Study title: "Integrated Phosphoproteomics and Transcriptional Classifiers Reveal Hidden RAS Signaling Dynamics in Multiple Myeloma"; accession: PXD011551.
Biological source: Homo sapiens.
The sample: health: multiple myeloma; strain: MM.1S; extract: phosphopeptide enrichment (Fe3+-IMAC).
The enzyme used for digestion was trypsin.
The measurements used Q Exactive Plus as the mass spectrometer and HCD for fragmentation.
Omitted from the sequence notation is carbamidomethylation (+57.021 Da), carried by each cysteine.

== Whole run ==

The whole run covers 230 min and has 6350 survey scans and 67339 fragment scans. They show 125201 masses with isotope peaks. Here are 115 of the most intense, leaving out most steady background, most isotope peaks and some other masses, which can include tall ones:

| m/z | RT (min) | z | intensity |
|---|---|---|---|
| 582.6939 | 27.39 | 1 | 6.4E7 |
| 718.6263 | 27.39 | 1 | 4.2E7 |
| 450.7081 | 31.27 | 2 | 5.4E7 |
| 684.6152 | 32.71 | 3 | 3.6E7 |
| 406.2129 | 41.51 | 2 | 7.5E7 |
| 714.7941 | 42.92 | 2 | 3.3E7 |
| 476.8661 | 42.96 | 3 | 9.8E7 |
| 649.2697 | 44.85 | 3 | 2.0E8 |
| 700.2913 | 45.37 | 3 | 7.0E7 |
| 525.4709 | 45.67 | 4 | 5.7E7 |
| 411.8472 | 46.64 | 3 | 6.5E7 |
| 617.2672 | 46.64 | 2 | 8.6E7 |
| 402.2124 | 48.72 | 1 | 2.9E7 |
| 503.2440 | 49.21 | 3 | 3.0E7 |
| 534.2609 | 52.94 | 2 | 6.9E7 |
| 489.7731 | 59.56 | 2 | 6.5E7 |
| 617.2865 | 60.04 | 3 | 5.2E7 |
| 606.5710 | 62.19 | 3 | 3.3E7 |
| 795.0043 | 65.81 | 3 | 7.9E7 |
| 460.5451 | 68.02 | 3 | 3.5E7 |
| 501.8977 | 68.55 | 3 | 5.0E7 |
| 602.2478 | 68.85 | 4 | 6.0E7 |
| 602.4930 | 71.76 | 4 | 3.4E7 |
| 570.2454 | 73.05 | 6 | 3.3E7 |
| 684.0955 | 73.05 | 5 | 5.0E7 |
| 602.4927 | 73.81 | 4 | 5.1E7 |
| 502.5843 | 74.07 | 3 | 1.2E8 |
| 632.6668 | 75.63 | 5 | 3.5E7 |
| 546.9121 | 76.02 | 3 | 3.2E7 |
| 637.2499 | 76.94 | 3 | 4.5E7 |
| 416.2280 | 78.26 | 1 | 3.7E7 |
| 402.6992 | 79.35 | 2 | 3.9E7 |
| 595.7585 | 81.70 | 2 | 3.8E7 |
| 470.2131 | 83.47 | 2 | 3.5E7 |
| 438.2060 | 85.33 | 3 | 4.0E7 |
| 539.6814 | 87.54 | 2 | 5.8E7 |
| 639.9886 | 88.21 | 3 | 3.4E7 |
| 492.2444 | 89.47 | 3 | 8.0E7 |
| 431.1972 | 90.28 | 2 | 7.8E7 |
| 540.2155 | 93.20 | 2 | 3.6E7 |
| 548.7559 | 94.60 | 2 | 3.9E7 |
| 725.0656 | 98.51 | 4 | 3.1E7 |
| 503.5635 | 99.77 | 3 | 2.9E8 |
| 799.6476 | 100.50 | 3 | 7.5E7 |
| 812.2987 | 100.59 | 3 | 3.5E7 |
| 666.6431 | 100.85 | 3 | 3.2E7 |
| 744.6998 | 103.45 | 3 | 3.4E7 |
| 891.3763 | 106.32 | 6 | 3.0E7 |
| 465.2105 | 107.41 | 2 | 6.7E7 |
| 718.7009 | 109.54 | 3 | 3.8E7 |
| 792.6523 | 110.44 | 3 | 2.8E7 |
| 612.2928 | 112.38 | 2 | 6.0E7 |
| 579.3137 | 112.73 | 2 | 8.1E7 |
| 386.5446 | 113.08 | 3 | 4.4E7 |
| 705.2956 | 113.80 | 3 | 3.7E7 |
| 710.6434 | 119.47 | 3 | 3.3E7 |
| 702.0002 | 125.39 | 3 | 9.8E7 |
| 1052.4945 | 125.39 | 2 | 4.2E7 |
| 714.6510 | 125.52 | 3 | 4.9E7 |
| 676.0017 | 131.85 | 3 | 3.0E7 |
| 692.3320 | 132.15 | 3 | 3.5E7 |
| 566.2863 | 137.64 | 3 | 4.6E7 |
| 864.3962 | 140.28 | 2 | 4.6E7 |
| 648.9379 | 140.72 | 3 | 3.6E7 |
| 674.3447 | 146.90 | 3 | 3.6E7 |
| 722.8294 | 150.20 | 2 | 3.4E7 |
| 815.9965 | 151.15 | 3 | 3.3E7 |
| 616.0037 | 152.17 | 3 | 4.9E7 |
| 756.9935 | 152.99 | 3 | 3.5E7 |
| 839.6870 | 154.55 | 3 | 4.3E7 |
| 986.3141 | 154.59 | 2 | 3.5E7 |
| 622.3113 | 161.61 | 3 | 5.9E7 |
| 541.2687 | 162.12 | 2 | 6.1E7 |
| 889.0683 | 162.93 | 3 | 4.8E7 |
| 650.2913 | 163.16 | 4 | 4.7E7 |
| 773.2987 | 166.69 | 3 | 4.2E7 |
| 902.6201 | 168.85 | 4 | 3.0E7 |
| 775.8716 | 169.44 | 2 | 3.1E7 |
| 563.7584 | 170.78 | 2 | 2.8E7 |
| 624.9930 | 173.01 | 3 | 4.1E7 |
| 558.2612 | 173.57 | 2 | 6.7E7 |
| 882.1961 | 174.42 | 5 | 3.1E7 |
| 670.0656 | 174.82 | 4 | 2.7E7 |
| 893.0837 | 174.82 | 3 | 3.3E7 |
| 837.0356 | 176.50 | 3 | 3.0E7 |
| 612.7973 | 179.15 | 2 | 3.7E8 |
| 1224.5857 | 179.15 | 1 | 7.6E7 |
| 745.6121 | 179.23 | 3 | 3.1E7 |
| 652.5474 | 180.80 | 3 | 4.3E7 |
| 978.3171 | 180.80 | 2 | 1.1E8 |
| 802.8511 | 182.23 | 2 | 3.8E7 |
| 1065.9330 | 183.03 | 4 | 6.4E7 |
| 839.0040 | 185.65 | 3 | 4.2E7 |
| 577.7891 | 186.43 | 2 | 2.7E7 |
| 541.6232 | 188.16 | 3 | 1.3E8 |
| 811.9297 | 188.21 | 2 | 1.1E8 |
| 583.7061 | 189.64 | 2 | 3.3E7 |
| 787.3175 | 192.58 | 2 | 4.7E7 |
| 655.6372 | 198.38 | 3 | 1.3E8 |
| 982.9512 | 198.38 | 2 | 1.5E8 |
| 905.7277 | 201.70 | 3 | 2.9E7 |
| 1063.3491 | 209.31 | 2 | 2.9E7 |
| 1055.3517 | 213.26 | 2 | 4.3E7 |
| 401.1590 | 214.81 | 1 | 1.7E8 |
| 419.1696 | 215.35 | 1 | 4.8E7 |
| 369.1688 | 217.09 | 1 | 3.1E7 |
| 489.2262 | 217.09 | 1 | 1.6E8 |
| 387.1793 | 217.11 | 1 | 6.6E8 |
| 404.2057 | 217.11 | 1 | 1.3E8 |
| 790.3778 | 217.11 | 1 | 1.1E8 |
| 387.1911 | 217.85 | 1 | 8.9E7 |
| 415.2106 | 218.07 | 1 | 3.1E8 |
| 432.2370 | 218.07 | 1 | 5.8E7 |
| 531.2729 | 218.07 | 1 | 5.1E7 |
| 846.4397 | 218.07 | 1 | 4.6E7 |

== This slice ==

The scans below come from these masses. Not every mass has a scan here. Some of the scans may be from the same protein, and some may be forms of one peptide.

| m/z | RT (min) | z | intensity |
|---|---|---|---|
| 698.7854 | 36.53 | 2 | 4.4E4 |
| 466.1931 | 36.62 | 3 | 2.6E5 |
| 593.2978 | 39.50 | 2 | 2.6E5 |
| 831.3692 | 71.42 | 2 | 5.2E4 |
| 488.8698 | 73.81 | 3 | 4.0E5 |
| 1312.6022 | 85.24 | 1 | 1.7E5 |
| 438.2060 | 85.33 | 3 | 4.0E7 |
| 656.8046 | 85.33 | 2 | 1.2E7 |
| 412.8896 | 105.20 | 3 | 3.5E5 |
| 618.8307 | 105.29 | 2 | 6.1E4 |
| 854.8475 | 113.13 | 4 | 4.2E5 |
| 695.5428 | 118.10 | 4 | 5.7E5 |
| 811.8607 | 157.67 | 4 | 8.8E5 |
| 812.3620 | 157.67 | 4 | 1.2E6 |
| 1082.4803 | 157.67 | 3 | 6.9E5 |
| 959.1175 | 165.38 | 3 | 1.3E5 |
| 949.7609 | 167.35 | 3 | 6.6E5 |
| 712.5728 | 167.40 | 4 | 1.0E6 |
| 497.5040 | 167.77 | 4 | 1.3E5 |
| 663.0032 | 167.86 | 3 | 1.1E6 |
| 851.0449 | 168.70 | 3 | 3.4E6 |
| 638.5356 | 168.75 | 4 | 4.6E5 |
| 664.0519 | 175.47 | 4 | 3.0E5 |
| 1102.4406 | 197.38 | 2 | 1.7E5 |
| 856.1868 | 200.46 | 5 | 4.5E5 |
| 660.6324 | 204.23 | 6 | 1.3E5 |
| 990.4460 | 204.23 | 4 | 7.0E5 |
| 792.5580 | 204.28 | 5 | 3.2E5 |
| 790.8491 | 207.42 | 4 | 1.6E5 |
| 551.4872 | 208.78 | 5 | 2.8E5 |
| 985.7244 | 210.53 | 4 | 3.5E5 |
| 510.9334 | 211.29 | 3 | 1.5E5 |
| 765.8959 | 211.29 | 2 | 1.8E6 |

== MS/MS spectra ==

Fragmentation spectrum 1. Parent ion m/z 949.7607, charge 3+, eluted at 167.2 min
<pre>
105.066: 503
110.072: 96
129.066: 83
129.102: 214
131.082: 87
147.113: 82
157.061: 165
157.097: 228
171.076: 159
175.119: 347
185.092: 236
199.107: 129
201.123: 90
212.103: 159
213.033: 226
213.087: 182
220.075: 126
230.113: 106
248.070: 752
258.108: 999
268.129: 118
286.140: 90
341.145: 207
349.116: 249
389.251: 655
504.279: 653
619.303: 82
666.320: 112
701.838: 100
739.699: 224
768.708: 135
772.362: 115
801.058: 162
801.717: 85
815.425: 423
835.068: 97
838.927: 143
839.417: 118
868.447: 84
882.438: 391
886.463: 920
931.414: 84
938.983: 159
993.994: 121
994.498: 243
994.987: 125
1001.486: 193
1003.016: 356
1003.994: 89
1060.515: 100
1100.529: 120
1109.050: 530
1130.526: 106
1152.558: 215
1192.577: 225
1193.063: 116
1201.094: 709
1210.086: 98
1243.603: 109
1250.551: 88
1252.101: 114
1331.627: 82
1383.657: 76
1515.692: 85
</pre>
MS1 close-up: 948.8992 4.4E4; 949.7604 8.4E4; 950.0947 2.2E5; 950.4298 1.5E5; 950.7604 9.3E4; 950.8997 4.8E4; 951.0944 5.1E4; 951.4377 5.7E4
Top hit: SCTPSPDQISHRAS(ph)LEDAPVDDLTR
Conf.: 95%
What each peak is:
110.072 imm. H
157.097 internal-PS-CO
175.119 y1
185.092 internal-PS
199.107 internal-TP
201.123 internal-IS
213.087 internal-PD
220.075 a2
248.070 b2
268.129 internal-TPS-H2O
286.140 internal-TPS
341.145 internal-PDQ
349.116 b3
389.251 y3
504.279 y4
619.303 y5
815.425 y7
838.927 y15-H3PO4++
868.447 y8-H2O
882.438 y16-H3PO4++
886.463 y8
931.414 y16++
938.983 y17-H3PO4++
1001.486 y9
1003.016 y18-H3PO4++
1060.515 y19-H3PO4++
1109.050 y20-H3PO4++
1130.526 y10
1152.558 y21-H3PO4++
1201.094 y22-H3PO4++
1243.603 y11
1331.627 y24-H3PO4++
1383.657 y13-H3PO4

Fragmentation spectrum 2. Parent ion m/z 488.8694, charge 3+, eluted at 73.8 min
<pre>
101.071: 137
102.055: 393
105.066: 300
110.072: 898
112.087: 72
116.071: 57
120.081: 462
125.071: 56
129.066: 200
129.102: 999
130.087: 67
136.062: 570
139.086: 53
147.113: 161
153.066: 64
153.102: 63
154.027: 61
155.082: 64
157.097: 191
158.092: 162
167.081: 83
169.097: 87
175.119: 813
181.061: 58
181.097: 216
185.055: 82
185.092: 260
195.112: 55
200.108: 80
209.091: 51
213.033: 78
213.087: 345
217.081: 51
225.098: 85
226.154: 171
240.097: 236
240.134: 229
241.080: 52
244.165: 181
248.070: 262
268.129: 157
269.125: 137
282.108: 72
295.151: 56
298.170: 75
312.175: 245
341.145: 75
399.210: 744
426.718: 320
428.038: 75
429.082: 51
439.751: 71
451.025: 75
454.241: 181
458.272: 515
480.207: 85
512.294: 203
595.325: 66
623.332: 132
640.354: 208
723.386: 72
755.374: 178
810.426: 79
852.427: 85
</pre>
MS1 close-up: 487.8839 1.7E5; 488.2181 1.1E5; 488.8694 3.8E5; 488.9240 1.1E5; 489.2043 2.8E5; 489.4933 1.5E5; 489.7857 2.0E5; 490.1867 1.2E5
Top hit: SCT(ph)PSPDQISHR
Conf.: 75%
Not ruled out: SCTPS(ph)PDQISHR, 20%
What each peak is, taking the likeliest candidate:
101.071 imm. Q
110.072 imm. H
112.087 imm. R-NH3
158.092 y1-NH3
175.119 y1
200.108 y3++
248.070 b2
295.151 y2-NH3
312.175 y2
341.145 internal-PDQ
399.210 y3
426.718 y7++
429.082 b3
512.294 y4
623.332 y5-NH3
640.354 y5
755.374 y6
852.427 y7

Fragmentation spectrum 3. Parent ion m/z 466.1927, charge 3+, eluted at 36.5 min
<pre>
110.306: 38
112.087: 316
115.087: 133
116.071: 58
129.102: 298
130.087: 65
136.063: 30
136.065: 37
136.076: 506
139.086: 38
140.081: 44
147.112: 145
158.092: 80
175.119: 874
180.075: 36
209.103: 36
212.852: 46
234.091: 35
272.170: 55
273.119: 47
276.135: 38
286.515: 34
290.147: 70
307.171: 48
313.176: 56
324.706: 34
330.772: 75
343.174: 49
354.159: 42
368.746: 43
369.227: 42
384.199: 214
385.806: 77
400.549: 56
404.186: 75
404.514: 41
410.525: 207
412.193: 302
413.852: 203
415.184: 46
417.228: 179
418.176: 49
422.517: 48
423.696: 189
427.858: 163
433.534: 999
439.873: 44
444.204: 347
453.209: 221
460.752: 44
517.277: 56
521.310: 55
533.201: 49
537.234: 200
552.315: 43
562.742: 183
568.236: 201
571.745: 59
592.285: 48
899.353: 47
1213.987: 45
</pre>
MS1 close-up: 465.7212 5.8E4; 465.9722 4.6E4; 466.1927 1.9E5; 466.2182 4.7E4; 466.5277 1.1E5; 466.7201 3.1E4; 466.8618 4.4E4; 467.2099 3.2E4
Top hit: S(ph)RGEYRDYDR
Conf.: 99%
What each peak is:
112.087 imm. R-NH3
136.076 imm. Y
158.092 y1-NH3
175.119 y1
273.119 y2-NH3
290.147 y2
343.174 internal-RGE
354.159 y5-NH3++
410.525 y9+++
412.193 b4-H3PO4
423.696 b7-H3PO4++
433.534 p-H3PO4+++
444.204 y6++
453.209 y3
537.234 y8++
562.742 b9-H3PO4++
568.236 y4

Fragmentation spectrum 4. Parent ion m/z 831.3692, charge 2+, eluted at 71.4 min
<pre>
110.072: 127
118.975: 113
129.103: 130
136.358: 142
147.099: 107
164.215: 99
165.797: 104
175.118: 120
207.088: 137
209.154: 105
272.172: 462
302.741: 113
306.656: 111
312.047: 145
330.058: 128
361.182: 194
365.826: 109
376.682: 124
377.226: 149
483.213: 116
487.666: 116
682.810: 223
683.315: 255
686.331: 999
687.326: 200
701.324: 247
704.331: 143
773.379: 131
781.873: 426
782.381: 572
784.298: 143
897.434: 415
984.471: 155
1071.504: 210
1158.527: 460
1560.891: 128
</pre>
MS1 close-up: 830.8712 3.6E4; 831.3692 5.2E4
Top hit: VVS(ph)HSSSPVGGPEGER at M+1
Conf.: 98%
What each peak is:
110.072 imm. H
175.118 y1
361.182 y3
682.810 y14-H3PO4++
683.315 y7-H2O
701.324 y7
781.873 p-H3PO4++
782.381 y8-H2O
897.434 y9
984.471 y10
1071.504 y11
1158.527 y12

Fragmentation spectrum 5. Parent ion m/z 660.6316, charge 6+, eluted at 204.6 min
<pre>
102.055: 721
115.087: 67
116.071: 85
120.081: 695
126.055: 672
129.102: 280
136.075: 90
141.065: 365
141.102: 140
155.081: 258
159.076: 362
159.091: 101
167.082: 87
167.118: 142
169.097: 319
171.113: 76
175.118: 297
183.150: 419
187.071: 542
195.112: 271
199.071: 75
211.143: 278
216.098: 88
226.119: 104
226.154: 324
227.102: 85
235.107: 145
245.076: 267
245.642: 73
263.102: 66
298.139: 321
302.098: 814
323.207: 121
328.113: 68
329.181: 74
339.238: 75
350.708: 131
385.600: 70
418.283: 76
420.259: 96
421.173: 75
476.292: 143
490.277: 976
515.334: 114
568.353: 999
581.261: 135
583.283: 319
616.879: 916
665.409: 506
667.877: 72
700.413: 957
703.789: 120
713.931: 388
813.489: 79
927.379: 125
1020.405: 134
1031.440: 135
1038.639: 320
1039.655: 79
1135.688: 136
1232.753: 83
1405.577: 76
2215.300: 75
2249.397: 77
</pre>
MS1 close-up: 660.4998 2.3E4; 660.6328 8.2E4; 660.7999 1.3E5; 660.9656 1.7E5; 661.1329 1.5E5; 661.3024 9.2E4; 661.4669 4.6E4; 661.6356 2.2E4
Top hit: ADDFPVRDDPS(ph)DVT(ph)DEDEGPAEPPPPPKLPLPAFR
Conf.: 90%
What each peak is:
102.055 imm. E
120.081 imm. F
141.102 internal-PA-CO
155.081 internal-GP
159.076 a2
167.118 internal-PP-CO
169.097 internal-PA
175.118 y1
183.150 internal-LP-CO
187.071 b2
195.112 internal-PP
211.143 internal-LP
226.119 internal-GPA
226.154 internal-PK
227.102 internal-EP
235.107 internal-DF-CO
245.076 internal-DE
245.642 y4++
263.102 internal-DF
298.139 internal-PAE
302.098 b3
323.207 internal-PPK
328.113 internal-DDP
339.238 internal-PKL
350.708 y6++
420.259 internal-PPPK
476.292 y13+++
490.277 y4
568.353 y10++
583.283 internal-PVRDD
616.879 y11++
665.409 y12++
700.413 y6
713.931 y13++
813.489 y7
1031.440 b9
1038.639 y9
1135.688 y10
1232.753 y11

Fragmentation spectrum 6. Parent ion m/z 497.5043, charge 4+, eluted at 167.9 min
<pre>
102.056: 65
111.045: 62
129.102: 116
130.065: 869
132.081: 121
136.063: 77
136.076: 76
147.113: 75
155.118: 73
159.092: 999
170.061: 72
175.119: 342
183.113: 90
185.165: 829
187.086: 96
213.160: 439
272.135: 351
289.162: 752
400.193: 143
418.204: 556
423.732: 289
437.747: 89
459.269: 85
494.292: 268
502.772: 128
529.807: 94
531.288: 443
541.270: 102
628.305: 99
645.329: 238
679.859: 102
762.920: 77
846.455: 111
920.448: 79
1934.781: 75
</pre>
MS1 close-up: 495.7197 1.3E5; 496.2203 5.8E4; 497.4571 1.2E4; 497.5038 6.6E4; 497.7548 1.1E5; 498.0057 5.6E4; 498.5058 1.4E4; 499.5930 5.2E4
Top hit: LVLIRHGES(ph)AWNLENR
Conf.: 99%
What each peak is:
102.056 imm. E
159.092 imm. W
175.119 y1
185.165 a2
213.160 b2
272.135 y2-NH3
289.162 y2
400.193 y3-H2O
418.204 y3
494.292 b9-H3PO4++
529.807 b10-H3PO4++
531.288 y4
628.305 y5-NH3
645.329 y5

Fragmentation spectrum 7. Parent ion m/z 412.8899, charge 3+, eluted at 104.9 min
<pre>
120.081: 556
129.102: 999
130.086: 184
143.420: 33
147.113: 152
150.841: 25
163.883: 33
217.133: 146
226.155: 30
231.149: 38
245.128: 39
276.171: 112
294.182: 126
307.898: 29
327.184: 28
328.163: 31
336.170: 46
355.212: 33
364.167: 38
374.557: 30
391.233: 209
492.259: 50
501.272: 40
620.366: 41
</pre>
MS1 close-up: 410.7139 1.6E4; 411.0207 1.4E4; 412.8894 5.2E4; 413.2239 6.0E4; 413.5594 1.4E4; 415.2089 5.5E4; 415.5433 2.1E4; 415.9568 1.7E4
Top hit: KFS(ph)FKKPFK
Conf.: 99%
What each peak is:
120.081 imm. F
129.102 y1-H2O
130.086 y1-NH3
147.113 y1
217.133 internal-PF-CO
226.155 internal-KP
245.128 internal-PF
276.171 b2
294.182 y2
391.233 y3
492.259 b4-H3PO4
620.366 b5-H3PO4

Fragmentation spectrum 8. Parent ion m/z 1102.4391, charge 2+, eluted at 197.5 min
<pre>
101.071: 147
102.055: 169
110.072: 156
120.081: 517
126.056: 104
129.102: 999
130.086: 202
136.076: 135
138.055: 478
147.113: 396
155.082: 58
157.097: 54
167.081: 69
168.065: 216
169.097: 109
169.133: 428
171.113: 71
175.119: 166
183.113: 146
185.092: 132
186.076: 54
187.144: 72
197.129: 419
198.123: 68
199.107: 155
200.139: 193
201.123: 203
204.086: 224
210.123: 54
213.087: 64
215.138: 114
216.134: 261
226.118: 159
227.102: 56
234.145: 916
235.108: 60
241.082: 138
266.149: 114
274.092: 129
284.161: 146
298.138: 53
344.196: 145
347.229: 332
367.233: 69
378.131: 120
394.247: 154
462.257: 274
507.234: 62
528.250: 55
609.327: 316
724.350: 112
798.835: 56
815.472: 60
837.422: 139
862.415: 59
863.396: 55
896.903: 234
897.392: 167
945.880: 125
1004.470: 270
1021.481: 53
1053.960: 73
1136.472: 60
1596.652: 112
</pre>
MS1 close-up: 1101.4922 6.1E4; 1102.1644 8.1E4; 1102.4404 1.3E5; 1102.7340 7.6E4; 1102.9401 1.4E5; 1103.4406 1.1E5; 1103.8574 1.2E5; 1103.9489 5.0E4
Top hit: KS(ph)PVFSDEDS(ph)DLDFDISK
Conf.: 45%
Not ruled out: KSPVFS(ph)DEDS(ph)DLDFDISK, 30%; KS(ph)PVFS(ph)DEDSDLDFDISK, 20%
What each peak is, taking the likeliest candidate:
102.055 imm. E
120.081 imm. F
129.102 y1-H2O
130.086 y1-NH3
147.113 y1
198.123 b2-H3PO4
216.134 y2-H2O
234.145 y2
344.196 internal-PVF
347.229 y3
378.131 internal-DFD
394.247 b4-H3PO4
462.257 y4
609.327 y5
724.350 y6
945.880 y16-H2O++
1021.481 y9-H3PO4

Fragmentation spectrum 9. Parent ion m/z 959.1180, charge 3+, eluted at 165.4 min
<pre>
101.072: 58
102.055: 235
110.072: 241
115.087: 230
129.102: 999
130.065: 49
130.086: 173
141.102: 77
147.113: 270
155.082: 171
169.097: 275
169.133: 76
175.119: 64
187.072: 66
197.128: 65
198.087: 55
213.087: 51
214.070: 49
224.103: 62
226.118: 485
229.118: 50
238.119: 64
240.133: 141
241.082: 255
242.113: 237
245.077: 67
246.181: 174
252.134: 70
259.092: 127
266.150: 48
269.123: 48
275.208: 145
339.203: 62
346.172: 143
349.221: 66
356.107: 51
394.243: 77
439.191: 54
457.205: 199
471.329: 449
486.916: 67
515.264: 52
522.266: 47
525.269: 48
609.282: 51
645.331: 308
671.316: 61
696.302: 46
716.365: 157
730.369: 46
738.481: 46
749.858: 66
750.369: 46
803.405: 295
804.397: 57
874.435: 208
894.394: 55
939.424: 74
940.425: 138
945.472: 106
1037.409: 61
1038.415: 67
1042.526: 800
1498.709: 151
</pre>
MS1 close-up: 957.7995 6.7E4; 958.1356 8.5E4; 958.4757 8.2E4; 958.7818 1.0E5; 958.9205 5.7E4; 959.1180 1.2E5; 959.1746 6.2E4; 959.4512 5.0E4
Top hit: APATFNS(ph)PGNPQLPGSSQPAASAPSSAAGR at M+2
Conf.: 80%
Not ruled out: APAT(ph)FNSPGNPQLPGSSQPAASAPSSAAGR at M+2, 10%
What each peak is, taking the likeliest candidate:
101.072 imm. Q
141.102 a2
169.097 b2
175.119 y1
224.103 internal-PGS-H2O
240.133 b3
242.113 internal-PGS
269.123 internal-PGN
339.203 internal-PQL
457.205 internal-PGSSQ
645.331 y7
671.316 b7-H3PO4
716.365 y8
749.858 y17++
803.405 y9
874.435 y10
939.424 b10-H3PO4
940.425 b10-H3PO4 iso1
945.472 y11
1037.409 b10
1038.415 b10 iso1
1042.526 y12
1498.709 y17

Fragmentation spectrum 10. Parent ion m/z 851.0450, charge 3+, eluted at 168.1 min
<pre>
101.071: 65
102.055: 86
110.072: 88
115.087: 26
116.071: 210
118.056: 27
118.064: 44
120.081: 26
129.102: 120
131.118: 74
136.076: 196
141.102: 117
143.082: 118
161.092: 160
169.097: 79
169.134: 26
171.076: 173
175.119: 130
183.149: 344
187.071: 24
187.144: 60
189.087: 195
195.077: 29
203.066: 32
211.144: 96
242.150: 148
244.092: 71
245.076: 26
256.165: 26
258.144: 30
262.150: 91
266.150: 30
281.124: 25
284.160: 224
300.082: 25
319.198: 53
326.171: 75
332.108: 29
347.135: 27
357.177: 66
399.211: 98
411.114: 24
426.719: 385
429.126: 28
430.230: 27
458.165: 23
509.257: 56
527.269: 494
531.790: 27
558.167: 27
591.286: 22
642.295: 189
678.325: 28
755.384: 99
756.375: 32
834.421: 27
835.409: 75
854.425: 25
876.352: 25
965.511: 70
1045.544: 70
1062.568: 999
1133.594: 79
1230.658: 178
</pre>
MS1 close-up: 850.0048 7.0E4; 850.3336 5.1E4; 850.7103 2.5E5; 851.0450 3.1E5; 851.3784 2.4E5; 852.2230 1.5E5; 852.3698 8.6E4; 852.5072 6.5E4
Top hit: STLQDSDEYS(ph)NPAPLPLDQHSR at M+1
Conf.: 65%
Not ruled out: STLQDSDEY(ph)SNPAPLPLDQHSR at M+1, 15%; STLQDS(ph)DEYSNPAPLPLDQHSR at M+1, 15%
What each peak is, taking the likeliest candidate:
101.071 imm. Q
102.055 imm. E
110.072 imm. H
136.076 imm. Y
141.102 internal-PA-CO
161.092 a2
169.097 internal-PA
171.076 b2-H2O
175.119 y1
183.149 internal-PL-CO
189.087 b2
203.066 internal-DS
211.144 internal-PL
242.150 internal-LQ
244.092 internal-QD
245.076 internal-DE
262.150 y2
266.150 internal-PAP
284.160 b3-H2O
326.171 internal-PLD
332.108 internal-SDE
357.177 internal-LQD
399.211 y3
426.719 y7++
430.230 b4
509.257 y4-H2O
527.269 y4
531.790 y9++
591.286 internal-PLDQH
642.295 y5
678.325 internal-PLDQHS
755.384 y6
834.421 y7-H2O
835.409 y7-NH3
876.352 b8
965.511 y8
1045.544 y9-NH3
1062.568 y9
1133.594 y10
1230.658 y11

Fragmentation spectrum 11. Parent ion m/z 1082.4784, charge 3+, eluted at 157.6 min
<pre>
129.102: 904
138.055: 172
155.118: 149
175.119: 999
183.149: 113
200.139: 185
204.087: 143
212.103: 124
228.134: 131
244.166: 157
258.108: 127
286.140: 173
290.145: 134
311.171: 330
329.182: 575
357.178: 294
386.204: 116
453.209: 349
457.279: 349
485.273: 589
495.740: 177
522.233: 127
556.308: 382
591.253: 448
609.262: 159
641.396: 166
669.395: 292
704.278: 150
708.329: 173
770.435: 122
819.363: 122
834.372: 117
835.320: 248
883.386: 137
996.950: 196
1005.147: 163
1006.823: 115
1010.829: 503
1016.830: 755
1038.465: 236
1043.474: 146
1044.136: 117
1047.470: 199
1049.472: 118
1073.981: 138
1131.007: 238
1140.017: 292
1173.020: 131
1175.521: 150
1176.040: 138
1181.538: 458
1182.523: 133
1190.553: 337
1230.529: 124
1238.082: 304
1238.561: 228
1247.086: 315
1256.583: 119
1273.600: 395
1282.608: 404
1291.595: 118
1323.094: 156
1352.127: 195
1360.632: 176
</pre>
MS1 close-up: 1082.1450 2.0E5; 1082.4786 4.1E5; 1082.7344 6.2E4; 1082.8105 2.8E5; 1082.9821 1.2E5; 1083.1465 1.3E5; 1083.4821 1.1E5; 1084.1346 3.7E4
Top hit: KAEGVALTNATGAVESTSQAGDRGS(ph)VSS(ph)YDR at M+1
Conf.: 30%
Not ruled out: KAEGVALTNATGAVESTS(ph)QAGDRGSVSS(ph)YDR at M+1, 15%; KAEGVALTNATGAVES(ph)TSQAGDRGSVSS(ph)YDR at M+1, 15%; KAEGVALTNAT(ph)GAVESTSQAGDRGSVSS(ph)YDR at M+1, 5%
What each peak is, taking the likeliest candidate:
175.119 y1
200.139 b2
228.134 internal-GVA
258.108 internal-AEG
286.140 internal-EGV
290.145 y2
311.171 b3-H2O
329.182 b3
357.178 internal-AEGV
386.204 b4
453.209 y3
457.279 a5
485.273 b5
522.233 y4-H3PO4
556.308 b6
609.262 y5-H3PO4
641.396 a7
669.395 b7
708.329 y6-H3PO4
770.435 b8

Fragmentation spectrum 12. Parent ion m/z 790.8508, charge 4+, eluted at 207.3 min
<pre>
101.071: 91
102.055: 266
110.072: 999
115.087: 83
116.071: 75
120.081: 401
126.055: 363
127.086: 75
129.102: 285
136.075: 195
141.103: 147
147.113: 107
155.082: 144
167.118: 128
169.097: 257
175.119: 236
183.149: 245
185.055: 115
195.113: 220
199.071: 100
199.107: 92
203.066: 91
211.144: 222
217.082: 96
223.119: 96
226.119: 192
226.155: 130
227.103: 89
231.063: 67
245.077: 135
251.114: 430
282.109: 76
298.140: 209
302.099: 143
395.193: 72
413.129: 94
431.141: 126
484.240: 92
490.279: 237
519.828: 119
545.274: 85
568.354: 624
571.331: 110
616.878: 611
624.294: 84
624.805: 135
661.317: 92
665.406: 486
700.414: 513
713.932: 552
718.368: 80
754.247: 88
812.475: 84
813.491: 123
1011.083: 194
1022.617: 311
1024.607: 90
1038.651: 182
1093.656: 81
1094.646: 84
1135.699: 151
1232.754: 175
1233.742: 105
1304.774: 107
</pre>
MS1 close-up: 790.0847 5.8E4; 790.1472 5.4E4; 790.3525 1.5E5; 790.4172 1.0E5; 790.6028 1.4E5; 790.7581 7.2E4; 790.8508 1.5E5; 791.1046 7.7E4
Top hit: DDPS(ph)DVT(ph)DEDEGPAEPPPPPKLPLPAFR at M+2
Conf.: 90%
What each peak is:
102.055 imm. E
120.081 imm. F
175.119 y1
203.066 a2
226.119 internal-GPA
231.063 b2
298.140 internal-PAE
302.099 internal-DEG
395.193 internal-PAEP
431.141 internal-EDEG
490.279 y4
519.828 y9++
568.354 y10++
616.878 y11++
665.406 y12++
700.414 y6
713.932 y13++
813.491 y7
1038.651 y9
1135.699 y10
1232.754 y11

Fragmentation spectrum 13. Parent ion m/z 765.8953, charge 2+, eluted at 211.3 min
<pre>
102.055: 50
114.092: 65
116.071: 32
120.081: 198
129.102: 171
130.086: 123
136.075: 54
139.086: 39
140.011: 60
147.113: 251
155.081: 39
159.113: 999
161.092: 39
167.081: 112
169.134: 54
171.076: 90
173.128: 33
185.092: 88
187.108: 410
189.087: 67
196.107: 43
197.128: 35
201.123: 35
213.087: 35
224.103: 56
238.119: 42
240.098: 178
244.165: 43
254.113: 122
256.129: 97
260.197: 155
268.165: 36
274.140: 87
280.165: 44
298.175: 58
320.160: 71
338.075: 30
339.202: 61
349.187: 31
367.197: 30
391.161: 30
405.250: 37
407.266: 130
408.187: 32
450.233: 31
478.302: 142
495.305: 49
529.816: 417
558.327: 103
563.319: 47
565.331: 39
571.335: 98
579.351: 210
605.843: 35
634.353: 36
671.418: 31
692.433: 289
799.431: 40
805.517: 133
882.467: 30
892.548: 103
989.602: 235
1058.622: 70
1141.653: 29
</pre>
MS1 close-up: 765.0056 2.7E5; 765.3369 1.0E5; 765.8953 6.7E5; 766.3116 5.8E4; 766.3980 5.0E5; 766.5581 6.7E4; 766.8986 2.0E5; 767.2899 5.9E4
Top hit: SVSTS(ph)PSILTAFLK
Conf.: 98%
What each peak is:
120.081 imm. F
129.102 y1-H2O
130.086 y1-NH3
147.113 y1
159.113 a2
161.092 internal-ST-CO
167.081 internal-PS-H2O
171.076 internal-ST-H2O
173.128 internal-SI-CO
185.092 internal-PS
187.108 b2
189.087 internal-ST
201.123 internal-SI
256.129 b3-H2O
260.197 y2
274.140 b3
280.165 internal-PSI-H2O
298.175 internal-PSI
320.160 internal-TAF
407.266 y3
478.302 y4
495.305 y9++
529.816 y10-H3PO4++
579.351 y5
692.433 y6
805.517 y7
892.548 y8
989.602 y9
1058.622 y10-H3PO4

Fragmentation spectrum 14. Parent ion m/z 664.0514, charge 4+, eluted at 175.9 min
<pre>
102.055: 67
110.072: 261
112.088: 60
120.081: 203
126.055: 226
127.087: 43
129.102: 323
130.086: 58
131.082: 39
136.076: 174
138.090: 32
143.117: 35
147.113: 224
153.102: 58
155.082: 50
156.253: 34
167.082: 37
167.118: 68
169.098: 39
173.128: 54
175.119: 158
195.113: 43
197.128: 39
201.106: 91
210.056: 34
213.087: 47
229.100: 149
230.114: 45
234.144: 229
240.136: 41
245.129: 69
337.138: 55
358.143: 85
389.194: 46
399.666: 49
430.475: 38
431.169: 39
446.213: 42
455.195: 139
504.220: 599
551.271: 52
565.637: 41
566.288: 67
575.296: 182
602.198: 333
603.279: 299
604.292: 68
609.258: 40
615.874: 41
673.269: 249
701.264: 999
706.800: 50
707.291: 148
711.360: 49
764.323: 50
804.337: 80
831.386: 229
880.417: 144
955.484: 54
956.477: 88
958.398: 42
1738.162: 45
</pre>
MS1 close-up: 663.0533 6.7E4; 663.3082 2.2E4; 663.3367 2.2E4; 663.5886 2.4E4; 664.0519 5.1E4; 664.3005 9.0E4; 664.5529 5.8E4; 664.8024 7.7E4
Top hit: RS(ph)YDVPPPPMEPDHPFYSNISK
Conf.: 90%
What each peak is:
102.055 imm. E
110.072 imm. H
112.088 imm. R-NH3
120.081 imm. F
129.102 y1-H2O
130.086 y1-NH3
136.076 imm. Y
147.113 y1
167.118 internal-PP-CO
195.113 internal-PP
197.128 internal-VP
201.106 internal-PM-CO
213.087 internal-PD
229.100 internal-PM
234.144 y2
245.129 internal-PF
358.143 internal-PME
389.194 b3-H3PO4
399.666 b6++
455.195 internal-PPME
504.220 b4-H3PO4
602.198 b4
603.279 b5-H3PO4
604.292 y10++
673.269 a5
701.264 b5
711.360 y6
831.386 y14++
955.484 y8

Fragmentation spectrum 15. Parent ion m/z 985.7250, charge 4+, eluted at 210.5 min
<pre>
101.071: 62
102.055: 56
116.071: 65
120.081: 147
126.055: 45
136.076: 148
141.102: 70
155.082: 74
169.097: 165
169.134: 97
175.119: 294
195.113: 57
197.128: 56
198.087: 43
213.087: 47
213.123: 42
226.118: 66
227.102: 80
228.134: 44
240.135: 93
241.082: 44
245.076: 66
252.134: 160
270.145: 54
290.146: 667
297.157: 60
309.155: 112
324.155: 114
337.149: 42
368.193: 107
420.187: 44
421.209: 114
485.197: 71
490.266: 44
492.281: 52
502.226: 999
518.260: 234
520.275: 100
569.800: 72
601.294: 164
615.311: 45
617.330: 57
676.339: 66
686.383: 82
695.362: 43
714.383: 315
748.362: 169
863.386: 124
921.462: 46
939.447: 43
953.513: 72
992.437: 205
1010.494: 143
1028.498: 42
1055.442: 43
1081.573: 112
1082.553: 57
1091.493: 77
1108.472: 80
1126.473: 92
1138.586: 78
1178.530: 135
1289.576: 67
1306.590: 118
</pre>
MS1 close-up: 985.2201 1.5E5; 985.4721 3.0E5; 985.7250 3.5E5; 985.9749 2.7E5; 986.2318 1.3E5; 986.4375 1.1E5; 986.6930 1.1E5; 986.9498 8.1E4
Top hit: LFGTS(ph)PATEAAPPPPEPVPAAEGPATVQSVEDFVPDDR at M+1
Conf.: 75%
Not ruled out: LFGT(ph)SPATEAAPPPPEPVPAAEGPATVQSVEDFVPDDR at M+1, 10%; LFGTSPAT(ph)EAAPPPPEPVPAAEGPATVQSVEDFVPDDR at M+1, 5%
What each peak is, taking the likeliest candidate:
101.071 imm. Q
102.055 imm. E
120.081 imm. F
141.102 internal-PA-CO
155.082 internal-GP
169.097 internal-PA
169.134 internal-PV-CO
175.119 y1
195.113 internal-PP
197.128 internal-PV
213.087 internal-PD
226.118 internal-GPA
227.102 internal-PE
228.134 internal-VQ
240.135 internal-AAP
245.076 internal-ED
252.134 internal-PAT-H2O
270.145 internal-PAT
290.146 y2
324.155 internal-PPE
421.209 internal-PPPE
485.197 y4-NH3
502.226 y4
518.260 internal-PPPPE
520.275 internal-PPEPV
601.294 y5
615.311 internal-PPPPEP
617.330 internal-PPPEPV
748.362 y6
863.386 y7
992.437 y8
1028.498 b11-H3PO4
1055.442 b10
1091.493 y9
1108.472 b11-H2O
1126.473 b11
1178.530 y10
1306.590 y11

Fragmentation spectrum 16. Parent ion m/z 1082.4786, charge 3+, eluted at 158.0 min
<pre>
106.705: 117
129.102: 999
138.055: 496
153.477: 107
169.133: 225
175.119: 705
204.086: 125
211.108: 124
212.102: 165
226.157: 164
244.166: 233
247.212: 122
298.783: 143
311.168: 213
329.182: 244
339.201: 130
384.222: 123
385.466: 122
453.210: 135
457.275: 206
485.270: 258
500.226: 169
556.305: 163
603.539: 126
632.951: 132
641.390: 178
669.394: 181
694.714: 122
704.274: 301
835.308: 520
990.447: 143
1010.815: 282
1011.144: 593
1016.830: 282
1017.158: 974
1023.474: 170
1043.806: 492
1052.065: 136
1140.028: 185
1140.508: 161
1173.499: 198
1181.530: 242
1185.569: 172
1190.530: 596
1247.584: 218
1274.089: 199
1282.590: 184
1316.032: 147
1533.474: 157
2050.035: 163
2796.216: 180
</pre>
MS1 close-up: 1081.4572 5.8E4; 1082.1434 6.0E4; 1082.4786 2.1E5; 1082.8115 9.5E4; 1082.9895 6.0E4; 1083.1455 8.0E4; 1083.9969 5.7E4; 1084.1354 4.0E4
Top hit: no reliable match

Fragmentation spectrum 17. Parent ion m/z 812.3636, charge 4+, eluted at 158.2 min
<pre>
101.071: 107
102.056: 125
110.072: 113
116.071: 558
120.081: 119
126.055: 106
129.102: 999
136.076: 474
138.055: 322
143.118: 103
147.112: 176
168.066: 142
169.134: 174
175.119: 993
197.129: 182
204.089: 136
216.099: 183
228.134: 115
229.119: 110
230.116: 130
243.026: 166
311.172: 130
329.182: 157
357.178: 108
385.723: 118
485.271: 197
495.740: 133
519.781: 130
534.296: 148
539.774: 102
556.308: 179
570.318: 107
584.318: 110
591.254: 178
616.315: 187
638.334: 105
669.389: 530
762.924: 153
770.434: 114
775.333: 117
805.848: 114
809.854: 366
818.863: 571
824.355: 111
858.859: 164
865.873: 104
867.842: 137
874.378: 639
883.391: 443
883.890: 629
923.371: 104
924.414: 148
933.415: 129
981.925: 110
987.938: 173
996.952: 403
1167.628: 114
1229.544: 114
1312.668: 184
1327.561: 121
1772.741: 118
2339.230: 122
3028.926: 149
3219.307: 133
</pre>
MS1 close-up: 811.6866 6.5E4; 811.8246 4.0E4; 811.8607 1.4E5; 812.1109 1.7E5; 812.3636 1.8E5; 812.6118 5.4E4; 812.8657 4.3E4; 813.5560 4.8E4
Top hit: KAEGVALTNATGAVESTS(ph)QAGDRGSVS(ph)SYDR at M+2
Conf.: 10%
Not ruled out: KAEGVALTNATGAVESTS(ph)QAGDRGSVSS(ph)YDR at M+2, 5%; KAEGVALTNATGAVESTSQAGDRGSVS(ph)S(ph)YDR at M+2, 5%; KAEGVALTNATGAVESTSQAGDRGS(ph)VS(ph)SYDR at M+2, 5%
What each peak is, taking the likeliest candidate:
101.071 imm. Q
102.056 imm. E
136.076 imm. Y
175.119 y1
228.134 internal-GVA
311.172 b3-H2O
329.182 b3
357.178 internal-AEGV
385.723 b8++
485.271 b5
519.781 b11-H2O++
556.308 b6
669.389 b7
770.434 b8

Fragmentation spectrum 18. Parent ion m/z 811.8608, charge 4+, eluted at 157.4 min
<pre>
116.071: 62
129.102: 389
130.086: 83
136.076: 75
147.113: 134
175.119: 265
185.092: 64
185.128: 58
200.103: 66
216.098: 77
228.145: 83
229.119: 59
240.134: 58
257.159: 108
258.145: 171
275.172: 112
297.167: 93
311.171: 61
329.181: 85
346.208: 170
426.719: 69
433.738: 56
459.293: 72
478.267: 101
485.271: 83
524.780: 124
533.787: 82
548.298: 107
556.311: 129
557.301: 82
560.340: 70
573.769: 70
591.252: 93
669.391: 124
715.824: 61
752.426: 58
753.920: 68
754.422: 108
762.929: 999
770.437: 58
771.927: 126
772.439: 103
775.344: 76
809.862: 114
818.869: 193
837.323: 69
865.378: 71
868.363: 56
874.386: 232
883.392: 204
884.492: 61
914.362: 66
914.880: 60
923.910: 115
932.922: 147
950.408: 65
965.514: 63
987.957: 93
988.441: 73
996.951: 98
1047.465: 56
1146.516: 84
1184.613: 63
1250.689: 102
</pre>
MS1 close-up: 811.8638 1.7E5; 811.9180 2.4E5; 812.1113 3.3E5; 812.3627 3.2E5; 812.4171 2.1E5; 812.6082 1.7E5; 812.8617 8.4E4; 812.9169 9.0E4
Top hit: KAEGVALTNATGAVESTSQAGDRGSVS(ph)S(ph)YDR
Conf.: 5%
Not ruled out: KAEGVALTNATGAVES(ph)TSQAGDRGSVSS(ph)YDR, 5%; KAEGVALTNATGAVES(ph)TS(ph)QAGDRGSVSSYDR, 5%; KAEGVALTNATGAVES(ph)TSQAGDRGSVS(ph)SYDR, 5%
What each peak is, taking the likeliest candidate:
136.076 imm. Y
175.119 y1
185.092 b4-NH3++
311.171 b3-H2O
329.181 b3
433.738 b9-H2O++
478.267 b10++
485.271 b5
548.298 b12-H2O++
556.311 b6
557.301 b12++
669.391 b7
752.426 b8-H2O
770.437 b8
884.492 b9
1184.613 b13

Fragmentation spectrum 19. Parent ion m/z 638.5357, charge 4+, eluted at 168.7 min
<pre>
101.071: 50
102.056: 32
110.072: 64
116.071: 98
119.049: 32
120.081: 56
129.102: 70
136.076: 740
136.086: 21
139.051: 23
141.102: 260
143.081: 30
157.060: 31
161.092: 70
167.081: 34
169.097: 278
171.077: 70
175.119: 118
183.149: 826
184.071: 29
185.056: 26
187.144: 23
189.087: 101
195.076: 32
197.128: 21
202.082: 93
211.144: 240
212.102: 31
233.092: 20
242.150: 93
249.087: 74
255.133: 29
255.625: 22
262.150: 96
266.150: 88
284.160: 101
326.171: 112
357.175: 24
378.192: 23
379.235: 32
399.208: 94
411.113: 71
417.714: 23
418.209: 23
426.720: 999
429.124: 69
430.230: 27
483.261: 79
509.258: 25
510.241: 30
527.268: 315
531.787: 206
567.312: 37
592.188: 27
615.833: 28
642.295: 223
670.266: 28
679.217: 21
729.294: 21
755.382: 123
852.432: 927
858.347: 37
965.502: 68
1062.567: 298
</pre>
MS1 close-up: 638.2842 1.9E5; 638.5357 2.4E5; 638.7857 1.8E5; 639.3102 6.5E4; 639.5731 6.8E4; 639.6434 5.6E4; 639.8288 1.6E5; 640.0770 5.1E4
Top hit: STLQDS(ph)DEYSNPAPLPLDQHSR at M+1
Conf.: 45%
Not ruled out: STLQDSDEYS(ph)NPAPLPLDQHSR at M+1, 40%; STLQDSDEY(ph)SNPAPLPLDQHSR at M+1, 10%
What each peak is, taking the likeliest candidate:
101.071 imm. Q
102.056 imm. E
110.072 imm. H
136.076 imm. Y
141.102 internal-PA-CO
161.092 a2
169.097 internal-PA
171.077 b2-H2O
175.119 y1
183.149 internal-PL-CO
184.071 internal-SN-H2O
189.087 b2
202.082 internal-SN
211.144 internal-PL
212.102 internal-NP
242.150 internal-LQ
255.133 y4-H2O++
255.625 y4-NH3++
262.150 y2
266.150 internal-PAP
284.160 b3-H2O
326.171 internal-PLD
357.175 internal-LQD
378.192 y6++
379.235 internal-PAPL
399.208 y3
417.714 y7-H2O++
418.209 y7-NH3++
426.720 y7++
430.230 b4
483.261 y8++
509.258 y4-H2O
510.241 y4-NH3
527.268 y4
531.787 y9++
567.312 y10++
615.833 y11++
642.295 y5
755.382 y6
852.432 y7
858.347 b8-H3PO4
1062.567 y9

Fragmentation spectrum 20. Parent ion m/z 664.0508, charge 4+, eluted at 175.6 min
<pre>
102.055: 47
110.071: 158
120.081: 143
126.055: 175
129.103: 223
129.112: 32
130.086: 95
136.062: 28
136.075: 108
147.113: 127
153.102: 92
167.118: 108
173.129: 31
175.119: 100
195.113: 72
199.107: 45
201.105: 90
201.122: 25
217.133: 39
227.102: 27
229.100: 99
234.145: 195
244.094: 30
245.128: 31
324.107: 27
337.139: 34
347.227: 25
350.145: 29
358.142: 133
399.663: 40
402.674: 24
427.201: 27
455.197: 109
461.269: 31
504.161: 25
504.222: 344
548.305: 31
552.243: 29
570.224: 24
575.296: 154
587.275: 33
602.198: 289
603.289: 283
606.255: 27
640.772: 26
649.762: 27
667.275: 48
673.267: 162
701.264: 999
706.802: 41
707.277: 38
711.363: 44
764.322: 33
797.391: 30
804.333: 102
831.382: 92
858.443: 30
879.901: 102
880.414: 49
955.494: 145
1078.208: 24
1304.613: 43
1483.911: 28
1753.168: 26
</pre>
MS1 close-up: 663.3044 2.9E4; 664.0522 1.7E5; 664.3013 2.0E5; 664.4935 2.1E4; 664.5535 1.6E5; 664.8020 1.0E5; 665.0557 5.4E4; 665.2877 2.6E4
The same precursor as scan 14 and at about the same time. The peaks in common include scan 14's b4, b5, b6++, y1, y2, y6, y8 and y14++.
Top hit: RS(ph)YDVPPPPMEPDHPFYSNISK
Conf.: 99%
What each peak is:
102.055 imm. E
110.071 imm. H
120.081 imm. F
129.103 y1-H2O
129.112 a1
130.086 y1-NH3
136.075 imm. Y
147.113 y1
167.118 internal-PP-CO
173.129 internal-IS-CO
195.113 internal-PP
199.107 internal-EP-CO
201.105 internal-PM-CO
201.122 internal-IS
217.133 internal-PF-CO
227.102 internal-EP
229.100 internal-PM
234.145 y2
245.128 internal-PF
324.107 b2
347.227 y3
350.145 internal-PDH
358.142 internal-PME
399.663 b6++
455.197 internal-PPME
461.269 y4
504.222 b4-H3PO4
548.305 y5
570.224 internal-PMEPD
602.198 b4
603.289 b5-H3PO4
667.275 internal-PPMEPD
673.267 a5
701.264 b5
707.277 internal-PMEPDH
711.363 y6
797.391 b7-H3PO4
831.382 y14++
858.443 y7
879.901 y15++
955.494 y8
1304.613 y11

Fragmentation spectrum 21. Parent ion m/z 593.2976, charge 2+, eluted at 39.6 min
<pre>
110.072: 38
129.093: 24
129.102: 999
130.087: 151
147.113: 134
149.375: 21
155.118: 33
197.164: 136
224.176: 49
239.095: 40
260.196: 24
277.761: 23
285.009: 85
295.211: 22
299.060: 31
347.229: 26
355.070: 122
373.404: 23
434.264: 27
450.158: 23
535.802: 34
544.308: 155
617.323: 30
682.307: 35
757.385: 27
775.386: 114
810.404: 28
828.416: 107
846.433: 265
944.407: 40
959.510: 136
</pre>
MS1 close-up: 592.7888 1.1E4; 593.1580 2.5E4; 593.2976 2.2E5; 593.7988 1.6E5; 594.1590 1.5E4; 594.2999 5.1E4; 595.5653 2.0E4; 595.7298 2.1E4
Top hit: KLAGTNS(ph)SSLK
Conf.: 70%
Not ruled out: KLAGT(ph)NSSSLK, 15%; KLAGTNSS(ph)SLK, 10%
What each peak is, taking the likeliest candidate:
129.102 y1-H2O
130.087 y1-NH3
147.113 y1
224.176 b2-H2O
260.196 y2
295.211 b3-H2O
347.229 y3
434.264 y4
544.308 p-H3PO4++
617.323 y6-H3PO4
775.386 y8-H3PO4
828.416 b9-H3PO4
846.433 y9-H3PO4
944.407 y9
959.510 y10-H3PO4

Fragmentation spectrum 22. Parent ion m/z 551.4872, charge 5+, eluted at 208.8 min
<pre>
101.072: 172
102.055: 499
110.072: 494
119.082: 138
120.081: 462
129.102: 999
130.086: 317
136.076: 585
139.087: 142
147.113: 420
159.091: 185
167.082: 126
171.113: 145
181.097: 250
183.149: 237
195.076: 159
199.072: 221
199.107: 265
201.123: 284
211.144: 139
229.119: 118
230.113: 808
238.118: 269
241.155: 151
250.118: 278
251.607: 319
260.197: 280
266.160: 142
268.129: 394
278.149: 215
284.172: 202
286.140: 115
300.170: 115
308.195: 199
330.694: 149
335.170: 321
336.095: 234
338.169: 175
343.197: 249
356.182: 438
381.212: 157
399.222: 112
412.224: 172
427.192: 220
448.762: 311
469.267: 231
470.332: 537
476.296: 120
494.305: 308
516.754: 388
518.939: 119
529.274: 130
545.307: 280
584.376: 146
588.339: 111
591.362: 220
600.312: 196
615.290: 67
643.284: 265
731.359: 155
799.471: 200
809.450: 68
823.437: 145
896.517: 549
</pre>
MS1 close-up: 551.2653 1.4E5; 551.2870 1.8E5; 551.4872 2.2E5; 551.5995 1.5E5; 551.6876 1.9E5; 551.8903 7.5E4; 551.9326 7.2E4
Top hit: TQLWASEPGT(ph)PPLPTSLPSQNPILK at M+1
Conf.: 40%
Not ruled out: TQLWAS(ph)EPGTPPLPTSLPSQNPILK at M+1, 30%; TQLWASEPGTPPLPTS(ph)LPSQNPILK at M+1, 10%; TQLWASEPGTPPLPT(ph)SLPSQNPILK at M+1, 10%
What each peak is, taking the likeliest candidate:
101.072 imm. Q
102.055 imm. E
129.102 y1-H2O
130.086 y1-NH3
147.113 y1
159.091 imm. W
230.113 b2
260.197 y2
268.129 internal-PTS-H2O
286.140 internal-PTS
308.195 internal-PPL
336.095 internal-PGT(ph)
343.197 b3
399.222 internal-LPTS
427.192 internal-PSQN
448.762 y8++
470.332 y4
529.274 b4
584.376 y5
600.312 b5
643.284 internal-PGT(ph)PPL
799.471 y7
896.517 y8

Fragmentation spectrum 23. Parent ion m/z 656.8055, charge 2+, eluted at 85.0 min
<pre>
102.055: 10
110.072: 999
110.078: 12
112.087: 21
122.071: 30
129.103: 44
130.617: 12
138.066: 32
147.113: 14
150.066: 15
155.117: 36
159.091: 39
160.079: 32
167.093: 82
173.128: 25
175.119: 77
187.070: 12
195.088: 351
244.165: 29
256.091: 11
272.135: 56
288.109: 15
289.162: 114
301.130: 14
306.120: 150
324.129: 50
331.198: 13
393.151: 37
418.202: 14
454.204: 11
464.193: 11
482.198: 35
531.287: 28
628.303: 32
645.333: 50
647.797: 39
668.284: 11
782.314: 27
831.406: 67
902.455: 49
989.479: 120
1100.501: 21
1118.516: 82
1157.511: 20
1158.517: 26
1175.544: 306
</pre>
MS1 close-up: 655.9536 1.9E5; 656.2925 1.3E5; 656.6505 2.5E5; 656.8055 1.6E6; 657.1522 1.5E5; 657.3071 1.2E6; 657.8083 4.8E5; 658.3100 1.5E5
Compared with scan 6, the neutral mass is about 674.39 Da lighter. The peaks in common include scan 6's y1, y2, y3, y4 and y5.
Top hit: HGESAWNLENR
Conf.: 99%
What each peak is:
102.055 imm. E
110.072 imm. H
112.087 imm. R-NH3
159.091 imm. W
167.093 a2
175.119 y1
187.070 internal-GE
195.088 b2
272.135 y2-NH3
289.162 y2
301.130 internal-WN
306.120 b3-H2O
324.129 b3
393.151 b4-H2O
418.202 y3
454.204 a5
464.193 b5-H2O
482.198 b5
531.287 y4
628.303 y5-NH3
645.333 y5
647.797 p-H2O++
668.284 b6
782.314 b7
831.406 y6
902.455 y7
989.479 y8
1100.501 y9-H2O
1118.516 y9
1158.517 y10-NH3
1175.544 y10

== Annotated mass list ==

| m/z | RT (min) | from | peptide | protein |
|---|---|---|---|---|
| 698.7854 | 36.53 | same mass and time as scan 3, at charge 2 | S(ph)RGEYRDYDR | SRRT |
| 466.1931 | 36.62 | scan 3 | S(ph)RGEYRDYDR | SRRT |
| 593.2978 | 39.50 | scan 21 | KLAGTNS(ph)SSLK (site uncertain) | GPRIN3 |
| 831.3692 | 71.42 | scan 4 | VVS(ph)HSSSPVGGPEGER at M+1 | GPRIN3 |
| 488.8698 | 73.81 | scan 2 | SCT(ph)PSPDQISHR (site uncertain) | ZC3HAV1 |
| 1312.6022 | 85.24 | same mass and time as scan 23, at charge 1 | HGESAWNLENR | PGAM1 |
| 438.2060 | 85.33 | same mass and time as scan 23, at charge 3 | HGESAWNLENR | PGAM1 |
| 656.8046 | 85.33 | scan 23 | HGESAWNLENR | PGAM1 |
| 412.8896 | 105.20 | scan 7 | KFS(ph)FKKPFK | MARCKSL1 |
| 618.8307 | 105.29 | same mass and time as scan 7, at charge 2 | KFS(ph)FKKPFK | MARCKSL1 |
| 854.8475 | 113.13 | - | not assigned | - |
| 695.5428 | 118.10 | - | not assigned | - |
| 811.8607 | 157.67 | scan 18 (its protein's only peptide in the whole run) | KAEGVALTNATGAVESTSQAGDRGSVS(ph)S(ph)YDR (only a guess) | PACSIN1, if the peptide is right (rests on one peptide) |
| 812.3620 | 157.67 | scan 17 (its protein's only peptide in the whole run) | KAEGVALTNATGAVESTS(ph)QAGDRGSVS(ph)SYDR at M+2 (only a guess) | PACSIN1, if the peptide is right (rests on one peptide) |
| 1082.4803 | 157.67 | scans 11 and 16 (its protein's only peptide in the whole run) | KAEGVALTNATGAVESTSQAGDRGS(ph)VSS(ph)YDR at M+1 (only a guess) | PACSIN1, if the peptide is right (rests on one peptide) |
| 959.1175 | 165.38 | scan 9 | APATFNS(ph)PGNPQLPGSSQPAASAPSSAAGR at M+2 (site uncertain) | GPRIN3 |
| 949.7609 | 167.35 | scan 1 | SCTPSPDQISHRAS(ph)LEDAPVDDLTR | ZC3HAV1 |
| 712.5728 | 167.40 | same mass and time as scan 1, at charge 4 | SCTPSPDQISHRAS(ph)LEDAPVDDLTR | ZC3HAV1 |
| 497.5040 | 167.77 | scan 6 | LVLIRHGES(ph)AWNLENR | PGAM1 |
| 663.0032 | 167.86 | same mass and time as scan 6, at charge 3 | LVLIRHGES(ph)AWNLENR | PGAM1 |
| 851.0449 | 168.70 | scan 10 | STLQDSDEYS(ph)NPAPLPLDQHSR at M+1 (site uncertain) | LPXN |
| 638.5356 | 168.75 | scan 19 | STLQDS(ph)DEYSNPAPLPLDQHSR at M+1 (site uncertain) | LPXN |
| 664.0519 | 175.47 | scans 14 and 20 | RS(ph)YDVPPPPMEPDHPFYSNISK | PGAM1 (or a close relative) |
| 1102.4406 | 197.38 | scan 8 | KS(ph)PVFSDEDS(ph)DLDFDISK (site uncertain) | MPHOSPH10 |
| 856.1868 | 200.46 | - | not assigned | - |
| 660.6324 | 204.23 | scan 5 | ADDFPVRDDPS(ph)DVT(ph)DEDEGPAEPPPPPKLPLPAFR | RABL6 |
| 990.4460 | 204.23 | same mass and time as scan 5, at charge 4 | ADDFPVRDDPS(ph)DVT(ph)DEDEGPAEPPPPPKLPLPAFR | RABL6 |
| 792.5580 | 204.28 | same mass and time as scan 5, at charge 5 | ADDFPVRDDPS(ph)DVT(ph)DEDEGPAEPPPPPKLPLPAFR | RABL6 |
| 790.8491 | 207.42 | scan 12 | DDPS(ph)DVT(ph)DEDEGPAEPPPPPKLPLPAFR at M+2 | RABL6 |
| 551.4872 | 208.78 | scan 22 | TQLWASEPGT(ph)PPLPTSLPSQNPILK at M+1 (site uncertain) | SRRT |
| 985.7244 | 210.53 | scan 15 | LFGTS(ph)PATEAAPPPPEPVPAAEGPATVQSVEDFVPDDR at M+1 (site uncertain) | RABL6 |
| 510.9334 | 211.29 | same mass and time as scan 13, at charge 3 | SVSTS(ph)PSILTAFLK | GPRIN3 |
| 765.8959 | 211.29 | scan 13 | SVSTS(ph)PSILTAFLK | GPRIN3 |

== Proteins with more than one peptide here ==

- Scans 1 and 2: 2 peptides of Zinc finger CCCH-type antiviral protein 1 (ZC3HAV1, Q7Z2W4). These scans cover residues 271-295 of its 902 residues.
- Scans 3 and 22: 2 peptides of Serrate RNA effector molecule homolog (SRRT, Q9BXP5). These scans cover residues 51-60 and 535-559 of its 876 residues.
- Scans 4, 9, 13 and 21: 4 peptides of G protein-regulated inducer of neurite outgrowth 3 (GPRIN3, Q6ZVF9). These scans cover residues 90-119, 208-223, 332-345 and 454-464 of its 776 residues.
- Scans 5, 12 and 15: 3 peptides of Rab-like protein 6 (RABL6, Q3YEC7). These scans cover residues 361-398 and 586-620 of its 729 residues.
- Scans 6, 14, 20 and 23: 3 peptides of Phosphoglycerate mutase 1 (PGAM1, P18669). These scans cover residues 6-21 and 117-138 of its 254 residues. 1 of the peptides could also come from a close relative.